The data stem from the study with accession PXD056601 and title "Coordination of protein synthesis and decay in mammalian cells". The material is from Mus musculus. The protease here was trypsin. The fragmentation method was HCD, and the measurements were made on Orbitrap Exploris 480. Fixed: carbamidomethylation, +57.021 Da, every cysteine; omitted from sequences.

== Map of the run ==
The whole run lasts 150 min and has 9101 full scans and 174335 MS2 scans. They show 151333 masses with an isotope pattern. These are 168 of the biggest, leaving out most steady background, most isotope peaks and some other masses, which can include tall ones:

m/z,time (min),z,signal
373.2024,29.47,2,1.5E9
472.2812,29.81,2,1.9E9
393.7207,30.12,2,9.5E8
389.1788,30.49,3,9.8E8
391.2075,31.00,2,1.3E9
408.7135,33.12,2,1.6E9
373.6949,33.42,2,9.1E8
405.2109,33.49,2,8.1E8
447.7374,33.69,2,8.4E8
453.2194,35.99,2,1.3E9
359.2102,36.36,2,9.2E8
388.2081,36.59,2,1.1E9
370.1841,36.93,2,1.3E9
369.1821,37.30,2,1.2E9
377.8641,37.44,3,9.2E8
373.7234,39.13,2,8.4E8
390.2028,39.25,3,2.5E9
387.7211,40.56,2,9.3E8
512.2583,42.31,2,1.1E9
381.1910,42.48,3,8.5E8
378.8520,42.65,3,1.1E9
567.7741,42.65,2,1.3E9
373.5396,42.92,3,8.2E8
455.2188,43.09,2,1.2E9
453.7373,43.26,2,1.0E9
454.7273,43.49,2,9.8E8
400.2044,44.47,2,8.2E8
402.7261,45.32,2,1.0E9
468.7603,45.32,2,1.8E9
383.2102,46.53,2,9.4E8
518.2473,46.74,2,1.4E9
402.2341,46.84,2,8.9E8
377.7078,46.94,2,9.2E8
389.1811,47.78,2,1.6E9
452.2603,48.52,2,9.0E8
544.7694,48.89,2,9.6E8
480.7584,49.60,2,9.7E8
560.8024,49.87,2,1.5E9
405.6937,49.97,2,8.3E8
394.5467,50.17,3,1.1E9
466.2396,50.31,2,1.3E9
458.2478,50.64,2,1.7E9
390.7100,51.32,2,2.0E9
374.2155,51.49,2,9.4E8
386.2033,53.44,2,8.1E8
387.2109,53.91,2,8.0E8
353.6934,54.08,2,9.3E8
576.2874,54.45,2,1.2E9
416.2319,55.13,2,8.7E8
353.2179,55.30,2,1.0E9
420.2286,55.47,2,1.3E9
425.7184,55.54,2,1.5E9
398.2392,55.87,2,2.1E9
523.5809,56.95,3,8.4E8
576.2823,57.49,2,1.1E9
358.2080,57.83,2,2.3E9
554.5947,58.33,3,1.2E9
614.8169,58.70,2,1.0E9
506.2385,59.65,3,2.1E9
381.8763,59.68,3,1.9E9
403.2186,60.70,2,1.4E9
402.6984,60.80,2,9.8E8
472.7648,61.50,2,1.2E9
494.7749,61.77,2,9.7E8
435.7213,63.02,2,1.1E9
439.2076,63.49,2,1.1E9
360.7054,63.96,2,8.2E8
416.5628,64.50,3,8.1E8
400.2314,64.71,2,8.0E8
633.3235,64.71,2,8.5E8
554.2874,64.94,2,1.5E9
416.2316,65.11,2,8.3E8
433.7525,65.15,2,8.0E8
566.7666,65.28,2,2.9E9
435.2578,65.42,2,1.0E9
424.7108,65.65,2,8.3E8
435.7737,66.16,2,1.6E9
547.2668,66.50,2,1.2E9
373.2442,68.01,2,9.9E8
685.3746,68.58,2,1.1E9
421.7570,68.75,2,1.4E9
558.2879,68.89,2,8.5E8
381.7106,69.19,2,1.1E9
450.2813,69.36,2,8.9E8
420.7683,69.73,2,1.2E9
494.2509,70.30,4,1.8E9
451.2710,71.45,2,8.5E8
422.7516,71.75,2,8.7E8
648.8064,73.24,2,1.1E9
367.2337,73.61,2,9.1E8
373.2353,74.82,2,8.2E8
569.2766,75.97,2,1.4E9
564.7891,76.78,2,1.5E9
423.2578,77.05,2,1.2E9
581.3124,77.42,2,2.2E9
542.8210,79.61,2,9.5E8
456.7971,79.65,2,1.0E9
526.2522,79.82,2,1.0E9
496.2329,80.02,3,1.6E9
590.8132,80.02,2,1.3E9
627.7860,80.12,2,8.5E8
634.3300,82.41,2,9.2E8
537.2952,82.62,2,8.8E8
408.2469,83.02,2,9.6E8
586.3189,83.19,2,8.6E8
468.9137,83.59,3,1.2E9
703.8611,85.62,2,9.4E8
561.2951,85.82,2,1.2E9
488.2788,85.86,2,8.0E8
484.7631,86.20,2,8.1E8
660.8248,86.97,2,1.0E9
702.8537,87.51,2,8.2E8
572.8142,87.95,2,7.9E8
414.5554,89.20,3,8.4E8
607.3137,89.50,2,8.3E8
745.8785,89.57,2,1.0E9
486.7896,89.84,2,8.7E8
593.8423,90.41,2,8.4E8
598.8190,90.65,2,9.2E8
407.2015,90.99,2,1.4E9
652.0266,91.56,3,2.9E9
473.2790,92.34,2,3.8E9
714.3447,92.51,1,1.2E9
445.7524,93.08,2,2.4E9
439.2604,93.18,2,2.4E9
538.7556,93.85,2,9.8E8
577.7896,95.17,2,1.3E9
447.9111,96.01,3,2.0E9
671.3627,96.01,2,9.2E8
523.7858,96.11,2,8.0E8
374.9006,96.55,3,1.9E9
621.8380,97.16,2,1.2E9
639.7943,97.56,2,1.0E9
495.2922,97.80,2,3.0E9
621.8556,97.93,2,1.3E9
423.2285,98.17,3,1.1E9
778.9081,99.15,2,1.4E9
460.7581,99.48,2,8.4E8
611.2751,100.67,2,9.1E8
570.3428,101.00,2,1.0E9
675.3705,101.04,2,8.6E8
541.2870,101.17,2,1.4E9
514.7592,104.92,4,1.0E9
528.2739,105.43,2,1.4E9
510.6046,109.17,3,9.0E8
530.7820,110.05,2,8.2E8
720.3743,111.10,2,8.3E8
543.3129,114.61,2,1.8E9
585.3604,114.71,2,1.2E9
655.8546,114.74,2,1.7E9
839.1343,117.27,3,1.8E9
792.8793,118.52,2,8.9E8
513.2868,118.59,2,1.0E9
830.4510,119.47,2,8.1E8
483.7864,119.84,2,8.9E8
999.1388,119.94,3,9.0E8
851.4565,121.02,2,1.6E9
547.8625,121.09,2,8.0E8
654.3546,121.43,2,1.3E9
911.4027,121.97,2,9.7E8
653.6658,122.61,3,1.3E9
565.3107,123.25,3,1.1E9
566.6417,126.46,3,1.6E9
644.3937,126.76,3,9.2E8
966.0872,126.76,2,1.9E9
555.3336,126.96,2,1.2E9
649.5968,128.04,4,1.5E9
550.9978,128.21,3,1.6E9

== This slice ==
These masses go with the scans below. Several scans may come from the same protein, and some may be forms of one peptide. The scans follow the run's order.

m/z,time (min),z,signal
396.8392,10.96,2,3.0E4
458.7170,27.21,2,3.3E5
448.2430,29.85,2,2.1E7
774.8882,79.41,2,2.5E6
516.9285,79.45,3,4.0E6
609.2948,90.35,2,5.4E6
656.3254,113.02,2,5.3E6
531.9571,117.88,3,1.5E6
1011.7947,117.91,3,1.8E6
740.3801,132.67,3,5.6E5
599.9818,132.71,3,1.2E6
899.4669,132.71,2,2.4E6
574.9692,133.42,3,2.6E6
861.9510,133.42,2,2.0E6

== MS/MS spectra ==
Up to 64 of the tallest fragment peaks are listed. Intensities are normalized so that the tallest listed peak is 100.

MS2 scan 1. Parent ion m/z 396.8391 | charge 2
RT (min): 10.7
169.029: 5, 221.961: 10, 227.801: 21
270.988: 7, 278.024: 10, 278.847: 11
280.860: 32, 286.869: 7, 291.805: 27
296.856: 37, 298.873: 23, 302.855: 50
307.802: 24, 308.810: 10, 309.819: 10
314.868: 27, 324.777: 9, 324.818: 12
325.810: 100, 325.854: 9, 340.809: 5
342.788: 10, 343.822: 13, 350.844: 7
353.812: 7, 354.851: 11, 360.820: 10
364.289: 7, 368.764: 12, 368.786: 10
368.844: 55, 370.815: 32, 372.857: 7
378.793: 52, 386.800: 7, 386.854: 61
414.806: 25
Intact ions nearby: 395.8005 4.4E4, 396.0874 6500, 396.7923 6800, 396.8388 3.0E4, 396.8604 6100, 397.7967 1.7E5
Ions assigned: no ion series assigned
Peptide: not identified

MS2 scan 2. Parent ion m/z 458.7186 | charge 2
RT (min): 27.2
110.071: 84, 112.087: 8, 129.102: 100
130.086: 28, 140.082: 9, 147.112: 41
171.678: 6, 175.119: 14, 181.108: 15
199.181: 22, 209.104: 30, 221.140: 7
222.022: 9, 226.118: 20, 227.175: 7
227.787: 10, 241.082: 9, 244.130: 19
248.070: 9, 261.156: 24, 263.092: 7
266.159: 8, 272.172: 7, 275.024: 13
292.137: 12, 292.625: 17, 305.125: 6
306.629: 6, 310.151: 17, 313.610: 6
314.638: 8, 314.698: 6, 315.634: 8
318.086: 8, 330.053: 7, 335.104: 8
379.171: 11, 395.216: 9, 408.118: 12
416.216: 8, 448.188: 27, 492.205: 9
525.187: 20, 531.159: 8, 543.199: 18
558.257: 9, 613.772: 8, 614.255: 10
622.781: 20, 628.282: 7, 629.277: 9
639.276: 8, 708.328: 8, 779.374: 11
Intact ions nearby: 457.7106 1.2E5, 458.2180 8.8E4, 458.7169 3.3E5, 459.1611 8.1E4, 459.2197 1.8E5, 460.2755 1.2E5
Ions assigned: 147.112 y1 +K; 261.156 y2 +N; 708.328 y6; 779.374 y7 +A; 209.104 b2 +HA; 543.199 b5 +CSS; 129.102 y1-18; 130.086 y1-17; 244.130 y2-17; 525.187 b5-18; 181.108 a2; 335.104 int. CSS; 448.188 int. CSSI; 110.071 imm(H)
Peptide: HACSSINK
Probability: 0.99
From: Exportin-5 (Xpo5, Q924C1)

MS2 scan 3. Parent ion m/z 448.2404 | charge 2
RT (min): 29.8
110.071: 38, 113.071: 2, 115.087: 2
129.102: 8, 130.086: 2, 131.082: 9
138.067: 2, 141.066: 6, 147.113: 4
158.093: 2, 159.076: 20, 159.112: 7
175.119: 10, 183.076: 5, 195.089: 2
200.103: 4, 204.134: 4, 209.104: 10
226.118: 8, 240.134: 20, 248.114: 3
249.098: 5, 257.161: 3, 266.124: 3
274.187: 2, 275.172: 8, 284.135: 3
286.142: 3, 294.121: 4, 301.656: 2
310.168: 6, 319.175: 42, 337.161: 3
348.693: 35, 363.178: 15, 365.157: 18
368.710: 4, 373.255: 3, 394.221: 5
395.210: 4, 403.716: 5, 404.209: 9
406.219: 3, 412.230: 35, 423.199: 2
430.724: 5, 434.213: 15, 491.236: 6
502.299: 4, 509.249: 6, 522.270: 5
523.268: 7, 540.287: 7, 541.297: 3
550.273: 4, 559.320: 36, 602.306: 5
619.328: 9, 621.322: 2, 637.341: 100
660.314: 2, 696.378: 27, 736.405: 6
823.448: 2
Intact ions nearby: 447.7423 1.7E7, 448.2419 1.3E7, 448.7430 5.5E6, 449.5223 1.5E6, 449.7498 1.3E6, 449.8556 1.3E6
Ions assigned: 175.119 y1 +R; 274.187 y2 +V; 373.255 y3 +V; 502.299 y4 +E; 559.320 y5 +G; 696.378 y6 +H; 348.693 y6(2+); 200.103 b2 +AQ; 337.161 b3 +H; 158.093 y1-17; 257.161 y2-17; 403.716 y7-18(2+); 404.209 y7-17(2+); 183.076 b2-17; 286.142 int. GEV; 423.199 int. HGEV; 110.071 imm(H)
Peptide: AQHGEVVR
Probability: 0.95
From: Exportin-5 (Xpo5, Q924C1)
Probably co-isolated: ASVPQHAGK, charge 2, m/z 447.74; its peaks: 147.113 y1; 159.076 b2; 204.134 y2; 275.172 y3; 412.230 y4; 540.287 y5; 637.341 y6; 736.405 y7

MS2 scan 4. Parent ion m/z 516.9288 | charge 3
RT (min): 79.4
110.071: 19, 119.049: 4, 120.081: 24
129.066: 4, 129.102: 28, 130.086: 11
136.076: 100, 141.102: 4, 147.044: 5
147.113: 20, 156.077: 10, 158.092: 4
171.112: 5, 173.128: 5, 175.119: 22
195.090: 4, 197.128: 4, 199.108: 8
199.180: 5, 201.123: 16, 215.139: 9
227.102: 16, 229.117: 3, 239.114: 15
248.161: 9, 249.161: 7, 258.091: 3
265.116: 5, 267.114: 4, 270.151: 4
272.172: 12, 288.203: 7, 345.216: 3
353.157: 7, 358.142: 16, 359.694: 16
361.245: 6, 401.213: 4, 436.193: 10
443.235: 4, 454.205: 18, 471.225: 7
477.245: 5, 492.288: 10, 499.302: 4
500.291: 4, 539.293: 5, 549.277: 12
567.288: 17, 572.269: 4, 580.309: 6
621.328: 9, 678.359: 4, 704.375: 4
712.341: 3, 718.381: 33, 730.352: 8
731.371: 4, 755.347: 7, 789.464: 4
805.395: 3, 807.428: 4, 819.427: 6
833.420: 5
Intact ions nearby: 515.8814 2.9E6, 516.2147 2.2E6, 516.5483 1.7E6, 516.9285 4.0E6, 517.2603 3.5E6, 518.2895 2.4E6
Ions assigned: 147.113 y1 +K; 248.161 y2 +T; 361.245 y3 +L; 492.288 y4 +M; 621.328 y5 +E; 718.381 y6 +P; 359.694 y6(2+); 819.427 y7 +T; 239.114 b2 +TH; 353.157 b3 +N; 454.205 b4 +T; 567.288 b5 +L; 730.352 b6 +Y; 129.102 y1-18; 130.086 y1-17; 401.213 y7-18(2+); 436.193 b4-18; 549.277 b5-18; 712.341 b6-18; 539.293 a5; 171.112 int. TP-28; 197.128 int. TL-18; 199.108 int. TP; 215.139 int. TL; 227.102 int. PE; 265.116 int. YT; 358.142 int. PEM; 471.225 int. PEML; 110.071 imm(H); 136.076 imm(Y)
Peptide: THNTLYTPEMLTK
Probability: 0.99
From: Exportin-5 (Xpo5, Q924C1)

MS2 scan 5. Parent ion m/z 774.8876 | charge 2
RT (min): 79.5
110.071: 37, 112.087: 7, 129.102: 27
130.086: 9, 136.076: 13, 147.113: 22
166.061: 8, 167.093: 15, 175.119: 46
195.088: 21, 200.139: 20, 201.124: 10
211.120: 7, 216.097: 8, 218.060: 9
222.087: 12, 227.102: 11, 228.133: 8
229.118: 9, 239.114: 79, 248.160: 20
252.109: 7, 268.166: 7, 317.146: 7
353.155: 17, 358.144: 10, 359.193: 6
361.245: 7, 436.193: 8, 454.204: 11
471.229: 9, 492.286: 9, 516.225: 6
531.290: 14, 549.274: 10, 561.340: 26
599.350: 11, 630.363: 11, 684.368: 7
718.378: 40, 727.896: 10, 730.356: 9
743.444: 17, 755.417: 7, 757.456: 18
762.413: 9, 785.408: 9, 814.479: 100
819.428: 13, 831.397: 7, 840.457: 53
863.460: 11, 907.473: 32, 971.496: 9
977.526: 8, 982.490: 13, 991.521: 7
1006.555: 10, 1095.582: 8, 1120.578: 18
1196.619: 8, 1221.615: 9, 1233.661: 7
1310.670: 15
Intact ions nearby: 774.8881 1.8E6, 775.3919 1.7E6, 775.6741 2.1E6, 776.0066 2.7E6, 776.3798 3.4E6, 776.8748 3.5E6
The same neutral mass as scan 4, at another charge and at about the same time. Shared peaks include that scan's b4, b6, y1, y2, y3, y4, y6 and y7.
Ions assigned: 147.113 y1 +K; 248.160 y2 +T; 361.245 y3 +L; 492.286 y4 +M; 718.378 y6 +PE; 819.428 y7 +T; 982.490 y8 +Y; 1095.582 y9 +L; 1196.619 y10 +T; 1310.670 y11 +N; 239.114 b2 +TH; 353.155 b3 +N; 454.204 b4 +T; 730.356 b6 +LY; 831.397 b7 +T; 129.102 y1-18; 130.086 y1-17; 436.193 b4-18; 549.274 b5-18; 211.120 a2; 358.144 int. PEM; 471.229 int. PEML; 110.071 imm(H); 136.076 imm(Y)
Peptide: THNTLYTPEMLTK
Probability: 0.99
From: Exportin-5 (Xpo5, Q924C1)

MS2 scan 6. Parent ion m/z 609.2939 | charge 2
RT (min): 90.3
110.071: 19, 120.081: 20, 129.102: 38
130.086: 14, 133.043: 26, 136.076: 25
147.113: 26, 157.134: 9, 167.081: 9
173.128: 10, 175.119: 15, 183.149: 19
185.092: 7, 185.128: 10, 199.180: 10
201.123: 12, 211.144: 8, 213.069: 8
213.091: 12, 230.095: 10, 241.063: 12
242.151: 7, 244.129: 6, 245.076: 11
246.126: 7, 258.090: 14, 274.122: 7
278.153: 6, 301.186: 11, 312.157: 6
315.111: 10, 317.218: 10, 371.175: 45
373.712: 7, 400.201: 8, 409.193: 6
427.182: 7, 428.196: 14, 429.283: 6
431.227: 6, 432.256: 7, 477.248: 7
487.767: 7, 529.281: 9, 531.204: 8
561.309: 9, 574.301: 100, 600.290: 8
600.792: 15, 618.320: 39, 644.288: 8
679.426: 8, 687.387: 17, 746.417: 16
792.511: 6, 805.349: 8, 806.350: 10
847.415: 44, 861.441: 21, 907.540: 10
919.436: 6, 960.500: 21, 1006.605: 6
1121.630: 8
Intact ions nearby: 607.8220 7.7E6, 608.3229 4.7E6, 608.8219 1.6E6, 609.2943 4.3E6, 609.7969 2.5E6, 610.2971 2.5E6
Ions assigned: 147.113 y1 +K; 317.218 y3 +GL; 477.248 y4 +C; 574.301 y5 +P; 687.387 y6 +I; 847.415 y7 +C; 960.500 y8 +I; 529.281 y9(2+) +P; 258.090 b2 +CP; 371.175 b3 +I; 531.204 b4 +C; 644.288 b5 +I; 129.102 y1-18; 130.086 y1-17; 133.043 a1; 230.095 a2; 600.290 parent-18(2+); 183.149 int. PI-28; 211.144 int. PI; 246.126 int. IC-28; 274.122 int. IC; 315.111 int. PCG; 428.196 int. IPCG
Peptide: CPICIPCGLK
Probability: 0.99
From: a variant or close relative of Exportin-5 (Xpo5, Q924C1)

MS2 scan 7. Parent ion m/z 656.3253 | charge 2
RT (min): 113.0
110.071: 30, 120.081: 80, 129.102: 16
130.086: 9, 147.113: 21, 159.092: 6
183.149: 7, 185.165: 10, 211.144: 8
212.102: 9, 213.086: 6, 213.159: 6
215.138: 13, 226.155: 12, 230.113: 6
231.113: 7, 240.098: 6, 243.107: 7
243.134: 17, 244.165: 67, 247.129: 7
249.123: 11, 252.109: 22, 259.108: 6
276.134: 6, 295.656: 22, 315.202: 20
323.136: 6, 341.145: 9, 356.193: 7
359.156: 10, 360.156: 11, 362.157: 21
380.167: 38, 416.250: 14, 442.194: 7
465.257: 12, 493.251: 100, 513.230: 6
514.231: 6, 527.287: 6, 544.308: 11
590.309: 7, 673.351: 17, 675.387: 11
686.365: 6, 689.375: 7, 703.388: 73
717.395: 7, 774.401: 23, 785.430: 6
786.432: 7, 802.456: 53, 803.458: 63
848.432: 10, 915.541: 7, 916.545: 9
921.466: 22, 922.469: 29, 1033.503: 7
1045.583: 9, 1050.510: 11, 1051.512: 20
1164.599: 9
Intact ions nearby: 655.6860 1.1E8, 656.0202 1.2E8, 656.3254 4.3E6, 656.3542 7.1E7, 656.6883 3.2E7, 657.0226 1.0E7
Ions assigned: 147.113 y1 +K; 717.395 y6; 848.432 y7 +M; 129.102 y1-18; 130.086 y1-17; 120.081 imm(F); 159.092 imm(W)
Peptide: TSFQMAAEWLK
Probability: 0.90
From: Exportin-5 (Xpo5, Q924C1)

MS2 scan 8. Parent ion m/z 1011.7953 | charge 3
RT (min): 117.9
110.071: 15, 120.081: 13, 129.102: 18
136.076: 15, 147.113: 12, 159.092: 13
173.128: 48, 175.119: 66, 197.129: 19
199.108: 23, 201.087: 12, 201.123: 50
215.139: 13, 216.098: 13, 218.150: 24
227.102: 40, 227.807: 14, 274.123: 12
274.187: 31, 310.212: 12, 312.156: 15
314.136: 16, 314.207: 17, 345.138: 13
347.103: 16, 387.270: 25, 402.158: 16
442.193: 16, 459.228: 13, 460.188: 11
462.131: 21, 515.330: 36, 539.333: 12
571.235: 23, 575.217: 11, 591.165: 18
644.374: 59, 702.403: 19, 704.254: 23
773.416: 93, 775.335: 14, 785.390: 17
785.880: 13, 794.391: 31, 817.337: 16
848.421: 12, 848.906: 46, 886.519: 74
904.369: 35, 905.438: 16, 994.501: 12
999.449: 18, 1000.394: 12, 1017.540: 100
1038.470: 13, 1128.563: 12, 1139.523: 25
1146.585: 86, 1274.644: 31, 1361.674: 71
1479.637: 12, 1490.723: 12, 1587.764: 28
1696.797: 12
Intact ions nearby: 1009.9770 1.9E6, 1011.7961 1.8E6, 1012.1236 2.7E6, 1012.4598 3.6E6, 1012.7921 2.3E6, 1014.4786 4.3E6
Ions assigned: 175.119 y1 +R; 274.187 y2 +V; 387.270 y3 +L; 515.330 y4 +Q; 644.374 y5 +E; 773.416 y6 +E; 1017.540 y8 +ML; 1146.585 y9 +E; 1274.644 y10 +Q; 1361.674 y11 +S; 1490.723 y12 +E; 1587.764 y13 +P; 794.391 y13(2+); 201.123 b2 +SI; 314.207 b3 +L; 775.335 b7; 904.369 b8 +E; 1128.563 y9-18; 785.390 y13-18(2+); 785.880 y13-17(2+); 999.449 b9-18; 173.128 a2; 199.108 int. PE-28; 201.087 int. AE; 216.098 int. SQ; 227.102 int. PE; 274.123 int. LC; 314.136 int. PES; 345.138 int. ESQ; 347.103 int. CGE; 442.193 int. PESQ; 460.188 int. LCGE; 462.131 int. CGED; 571.235 int. PESQE
Peptide: SILCGEDEIAEDNPESQEMLEEQLVR
Probability: 0.99
From: Exportin-5 (Xpo5, Q924C1)

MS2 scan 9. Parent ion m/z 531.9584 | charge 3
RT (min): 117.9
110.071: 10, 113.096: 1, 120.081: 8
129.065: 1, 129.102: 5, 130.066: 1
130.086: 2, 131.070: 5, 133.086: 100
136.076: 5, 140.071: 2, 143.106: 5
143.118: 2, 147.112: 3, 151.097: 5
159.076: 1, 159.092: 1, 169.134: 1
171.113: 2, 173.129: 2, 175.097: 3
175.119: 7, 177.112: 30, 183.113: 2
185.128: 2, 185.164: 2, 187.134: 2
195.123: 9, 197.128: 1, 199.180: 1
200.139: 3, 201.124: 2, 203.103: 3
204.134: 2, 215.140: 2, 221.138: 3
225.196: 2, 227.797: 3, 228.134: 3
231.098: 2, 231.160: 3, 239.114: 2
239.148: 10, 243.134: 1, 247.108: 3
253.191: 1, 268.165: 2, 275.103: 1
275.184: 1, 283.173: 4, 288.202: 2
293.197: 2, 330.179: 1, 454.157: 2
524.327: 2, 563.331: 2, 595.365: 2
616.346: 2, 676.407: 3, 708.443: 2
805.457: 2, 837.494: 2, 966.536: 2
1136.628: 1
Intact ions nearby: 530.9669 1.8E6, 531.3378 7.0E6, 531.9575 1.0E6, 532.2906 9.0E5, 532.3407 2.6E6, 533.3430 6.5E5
Ions assigned: 175.119 y1 +R; 288.202 y2 +L; 524.327 y4 +HV; 595.365 y5 +A; 708.443 y6 +L; 837.494 y7 +E; 966.536 y8 +E; 1136.628 y10 +GL; 231.098 b2 +TE; 203.103 a2; 110.071 imm(H)
Peptide: TENLGLEELAHVLR
Probability: 0.90
From: Mitochondrial mRNA pseudouridine synthase Rpusd3 (Rpusd3, Q14AI6)

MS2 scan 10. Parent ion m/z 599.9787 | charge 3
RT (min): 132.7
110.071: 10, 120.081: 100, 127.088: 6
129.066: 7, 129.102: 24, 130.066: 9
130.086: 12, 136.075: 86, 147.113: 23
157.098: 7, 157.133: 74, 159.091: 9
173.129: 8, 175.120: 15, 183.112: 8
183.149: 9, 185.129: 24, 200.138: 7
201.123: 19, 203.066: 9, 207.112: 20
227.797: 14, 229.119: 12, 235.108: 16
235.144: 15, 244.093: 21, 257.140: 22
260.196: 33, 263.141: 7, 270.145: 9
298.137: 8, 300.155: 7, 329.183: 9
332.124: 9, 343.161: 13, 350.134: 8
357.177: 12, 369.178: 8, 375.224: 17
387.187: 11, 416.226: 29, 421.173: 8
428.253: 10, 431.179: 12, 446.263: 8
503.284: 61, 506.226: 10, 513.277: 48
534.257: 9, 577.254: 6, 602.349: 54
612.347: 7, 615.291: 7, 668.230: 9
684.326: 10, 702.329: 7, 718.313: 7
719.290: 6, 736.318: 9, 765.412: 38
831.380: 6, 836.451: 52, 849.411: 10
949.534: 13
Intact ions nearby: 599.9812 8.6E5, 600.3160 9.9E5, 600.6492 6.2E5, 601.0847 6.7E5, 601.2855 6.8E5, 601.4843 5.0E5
Ions assigned: 147.113 y1 +K; 260.196 y2 +L; 375.224 y3 +D; 446.263 y4 +A; 503.284 y5 +G; 602.349 y6 +V; 765.412 y7 +Y; 836.451 y8 +A; 949.534 y9 +I; 185.129 b2 +AL; 387.187 b4 +SD; 615.291 b6 +ID; 702.329 b7 +S; 129.102 y1-18; 130.086 y1-17; 428.253 y4-18; 369.178 b4-18; 684.326 b7-18; 831.380 b8-18; 157.133 a2; 129.066 int. GA; 157.098 int. VG; 173.129 int. LS-28; 183.112 int. LS-18; 201.123 int. LS; 203.066 int. SD; 207.112 int. SF-28; 229.119 int. DI; 235.108 int. SF; 235.144 int. YV-28; 244.093 int. GAD; 263.141 int. YV; 300.155 int. ADL; 332.124 int. DSF-18; 343.161 int. VGAD; 350.134 int. DSF; 357.177 int. GADL; 431.179 int. SDID; 120.081 imm(F); 136.075 imm(Y)
Peptide: ALSDIDSFIAYVGADLK
Probability: 0.99
From: Exportin-5 (Xpo5, Q924C1)

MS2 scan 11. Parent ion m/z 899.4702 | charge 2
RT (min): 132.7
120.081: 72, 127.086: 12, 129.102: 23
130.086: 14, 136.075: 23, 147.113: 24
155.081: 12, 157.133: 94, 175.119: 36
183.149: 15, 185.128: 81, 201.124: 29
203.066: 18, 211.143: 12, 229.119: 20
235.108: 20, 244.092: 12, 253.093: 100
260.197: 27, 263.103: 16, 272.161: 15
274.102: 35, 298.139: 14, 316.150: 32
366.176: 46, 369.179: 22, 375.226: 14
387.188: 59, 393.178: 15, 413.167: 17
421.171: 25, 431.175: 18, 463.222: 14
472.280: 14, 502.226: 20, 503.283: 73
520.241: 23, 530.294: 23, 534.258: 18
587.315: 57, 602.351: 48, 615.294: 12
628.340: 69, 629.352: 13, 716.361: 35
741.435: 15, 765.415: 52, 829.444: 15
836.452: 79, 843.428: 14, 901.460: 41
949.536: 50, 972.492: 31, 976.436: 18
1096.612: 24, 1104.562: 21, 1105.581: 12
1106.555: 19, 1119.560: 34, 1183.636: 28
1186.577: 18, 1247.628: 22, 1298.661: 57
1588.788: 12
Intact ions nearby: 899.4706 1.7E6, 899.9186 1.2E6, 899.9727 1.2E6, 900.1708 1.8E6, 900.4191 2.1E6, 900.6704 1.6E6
Same neutral mass as scan 10, in a different charge state and at about the same time. Shared peaks include scan 10's y1, y2, y3, y5, y6, y7, y8 and y9.
Ions assigned: 147.113 y1 +K; 260.197 y2 +L; 375.226 y3 +D; 503.283 y5 +GA; 602.351 y6 +V; 765.415 y7 +Y; 836.452 y8 +A; 949.536 y9 +I; 1096.612 y10 +F; 1183.636 y11 +S; 1298.661 y12 +D; 185.128 b2 +AL; 272.161 b3 +S; 387.188 b4 +D; 615.294 b6 +ID; 129.102 y1-18; 130.086 y1-17; 369.179 b4-18; 157.133 a2; 201.124 int. LS; 203.066 int. SD; 229.119 int. DI; 235.108 int. SF; 244.092 int. GAD; 298.139 int. LSD-18; 316.150 int. LSD; 431.175 int. SDID; 463.222 int. IDSF; 120.081 imm(F); 136.075 imm(Y)
Peptide: ALSDIDSFIAYVGADLK
Probability: 0.99
From: Exportin-5 (Xpo5, Q924C1)

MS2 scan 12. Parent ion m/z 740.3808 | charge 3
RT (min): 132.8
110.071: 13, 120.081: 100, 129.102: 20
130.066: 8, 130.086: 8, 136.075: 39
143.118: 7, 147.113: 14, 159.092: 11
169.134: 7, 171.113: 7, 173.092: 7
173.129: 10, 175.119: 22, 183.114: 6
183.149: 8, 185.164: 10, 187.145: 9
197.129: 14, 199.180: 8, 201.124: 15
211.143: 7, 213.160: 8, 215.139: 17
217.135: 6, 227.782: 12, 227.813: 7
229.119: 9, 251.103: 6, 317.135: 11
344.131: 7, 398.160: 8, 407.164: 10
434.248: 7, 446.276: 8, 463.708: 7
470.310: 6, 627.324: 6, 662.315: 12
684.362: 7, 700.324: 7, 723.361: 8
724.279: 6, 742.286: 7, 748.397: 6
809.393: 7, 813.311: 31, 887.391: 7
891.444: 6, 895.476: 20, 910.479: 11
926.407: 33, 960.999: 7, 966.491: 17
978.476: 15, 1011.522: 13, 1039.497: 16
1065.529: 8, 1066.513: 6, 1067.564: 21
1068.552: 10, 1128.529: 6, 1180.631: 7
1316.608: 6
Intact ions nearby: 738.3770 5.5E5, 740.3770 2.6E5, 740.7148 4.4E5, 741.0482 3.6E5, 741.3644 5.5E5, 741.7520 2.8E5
Ions assigned: 147.113 y1 +K; 434.248 y3 +TW; 748.397 y6 +NSL; 895.476 y7 +F; 966.491 y8 +A; 1067.564 y9 +T; 1180.631 y10 +I; 742.286 b6; 813.311 b7 +A; 407.164 b7(2+); 926.407 b8 +L; 463.708 b8(2+); 1039.497 b9 +L; 627.324 b11(2+) +IT; 129.102 y1-18; 130.086 y1-17; 910.479 y16-18(2+); 724.279 b6-18; 398.160 b7-18(2+); 173.092 int. TA; 173.129 int. SL-28; 183.114 int. SL-18; 187.145 int. IT-28; 197.129 int. IT-18; 201.124 int. SL; 215.139 int. IT; 110.071 imm(H); 120.081 imm(F); 159.092 imm(W)
Peptide: HEDVCTALLITAFNSLTWK
Probability: 0.90
From: Exportin-5 (Xpo5, Q924C1)

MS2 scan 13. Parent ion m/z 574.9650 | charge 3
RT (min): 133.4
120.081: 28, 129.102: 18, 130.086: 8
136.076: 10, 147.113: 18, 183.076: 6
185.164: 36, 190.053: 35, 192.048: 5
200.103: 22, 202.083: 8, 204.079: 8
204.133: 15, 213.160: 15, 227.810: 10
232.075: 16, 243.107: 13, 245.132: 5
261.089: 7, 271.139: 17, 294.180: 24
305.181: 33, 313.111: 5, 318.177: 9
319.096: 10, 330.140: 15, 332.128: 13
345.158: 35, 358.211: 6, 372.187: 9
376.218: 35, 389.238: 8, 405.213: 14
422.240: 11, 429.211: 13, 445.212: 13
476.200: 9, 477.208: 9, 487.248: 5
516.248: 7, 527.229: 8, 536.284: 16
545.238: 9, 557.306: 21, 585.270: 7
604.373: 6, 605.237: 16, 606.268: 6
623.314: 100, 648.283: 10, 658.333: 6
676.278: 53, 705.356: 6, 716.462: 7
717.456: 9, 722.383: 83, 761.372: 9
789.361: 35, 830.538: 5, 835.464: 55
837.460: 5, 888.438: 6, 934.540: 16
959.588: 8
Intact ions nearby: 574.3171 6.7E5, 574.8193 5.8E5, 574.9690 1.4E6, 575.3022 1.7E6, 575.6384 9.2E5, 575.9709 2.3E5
Ions assigned: 147.113 y1 +K; 294.180 y2 +F; 422.240 y3 +Q; 536.284 y4 +N; 623.314 y5 +S; 722.383 y6 +V; 835.464 y7 +L; 934.540 y8 +V; 232.075 b2 +CA; 345.158 b3 +L; 476.200 b4 +M; 605.237 b5 +E; 676.278 b6 +A; 789.361 b7 +L; 888.438 b8 +V; 129.102 y1-18; 130.086 y1-17; 405.213 y3-17; 705.356 y6-17; 204.079 a2; 648.283 a6; 761.372 a7; 185.164 int. LV-28; 202.083 int. SN; 213.160 int. LV; 243.107 int. NQ; 245.132 int. LM; 261.089 int. ME; 330.140 int. SNQ; 332.128 int. MEA; 429.211 int. VSNQ; 445.212 int. ALME; 477.208 int. SNQF; 120.081 imm(F)
Peptide: CALMEALVLVSNQFK
Probability: 0.90
From: Exportin-5 (Xpo5, Q924C1)

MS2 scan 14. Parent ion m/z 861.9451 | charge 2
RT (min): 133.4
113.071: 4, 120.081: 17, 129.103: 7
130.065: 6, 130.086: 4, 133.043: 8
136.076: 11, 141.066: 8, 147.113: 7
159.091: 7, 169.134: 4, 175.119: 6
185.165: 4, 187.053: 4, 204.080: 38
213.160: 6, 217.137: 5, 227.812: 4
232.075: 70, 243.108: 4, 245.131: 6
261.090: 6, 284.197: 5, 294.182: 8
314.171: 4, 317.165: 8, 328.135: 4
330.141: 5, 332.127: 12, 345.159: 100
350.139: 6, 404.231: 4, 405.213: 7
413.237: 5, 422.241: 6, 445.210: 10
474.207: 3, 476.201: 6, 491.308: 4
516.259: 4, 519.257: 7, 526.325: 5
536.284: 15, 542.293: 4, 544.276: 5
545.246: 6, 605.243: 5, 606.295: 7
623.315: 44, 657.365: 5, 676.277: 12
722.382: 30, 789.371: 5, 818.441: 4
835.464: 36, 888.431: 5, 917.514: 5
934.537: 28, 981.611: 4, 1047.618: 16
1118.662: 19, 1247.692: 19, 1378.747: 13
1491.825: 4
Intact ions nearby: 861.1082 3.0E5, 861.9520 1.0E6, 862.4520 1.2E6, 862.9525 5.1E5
The same neutral mass as scan 13, in a different charge state and at about the same time. The peaks in common include that scan's y1, y2, y3, y4, y5, y6, y7 and y8.
Ions assigned: 147.113 y1 +K; 294.182 y2 +F; 422.241 y3 +Q; 536.284 y4 +N; 623.315 y5 +S; 722.382 y6 +V; 835.464 y7 +L; 934.537 y8 +V; 1047.618 y9 +L; 1118.662 y10 +A; 1247.692 y11 +E; 1378.747 y12 +M; 1491.825 y13 +L; 232.075 b2 +CA; 345.159 b3 +L; 476.201 b4 +M; 605.243 b5 +E; 676.277 b6 +A; 789.371 b7 +L; 888.431 b8 +V; 129.103 y1-18; 130.086 y1-17; 404.231 y3-18; 405.213 y3-17; 519.257 y4-17; 606.295 y5-17; 818.441 y7-17; 917.514 y8-17; 133.043 a1; 204.080 a2; 317.165 a3; 185.165 int. LV-28; 213.160 int. LV; 217.137 int. LM-28; 243.108 int. NQ; 245.131 int. LM; 261.090 int. ME; 284.197 int. ALV; 314.171 int. EAL; 330.141 int. SNQ; 332.127 int. MEA; 413.237 int. EALV; 445.210 int. ALME; 120.081 imm(F)
Peptide: CALMEALVLVSNQFK
Probability: 0.99
From: Exportin-5 (Xpo5, Q924C1)

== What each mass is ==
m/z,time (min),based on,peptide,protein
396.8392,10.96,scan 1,unknown,-
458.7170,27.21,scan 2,HACSSINK,Xpo5
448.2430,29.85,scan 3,AQHGEVVR,Xpo5
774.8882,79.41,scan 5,THNTLYTPEMLTK,Xpo5
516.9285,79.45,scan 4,THNTLYTPEMLTK,Xpo5
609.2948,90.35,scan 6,CPICIPCGLK,a variant or close relative of Xpo5
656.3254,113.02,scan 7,TSFQMAAEWLK,Xpo5
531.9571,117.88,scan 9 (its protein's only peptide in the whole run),TENLGLEELAHVLR,Rpusd3 (rests on one peptide)
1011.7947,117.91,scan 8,SILCGEDEIAEDNPESQEMLEEQLVR,Xpo5
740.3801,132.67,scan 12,HEDVCTALLITAFNSLTWK,Xpo5
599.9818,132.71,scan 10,ALSDIDSFIAYVGADLK,Xpo5
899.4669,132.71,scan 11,ALSDIDSFIAYVGADLK,Xpo5
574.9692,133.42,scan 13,CALMEALVLVSNQFK,Xpo5
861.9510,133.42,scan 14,CALMEALVLVSNQFK,Xpo5

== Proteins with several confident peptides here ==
- Scans 2, 3, 4, 5, 6, 7, 8, 10, 11, 12, 13 and 14: 9 peptides of Exportin-5 (Xpo5, Q924C1) or of its close relatives.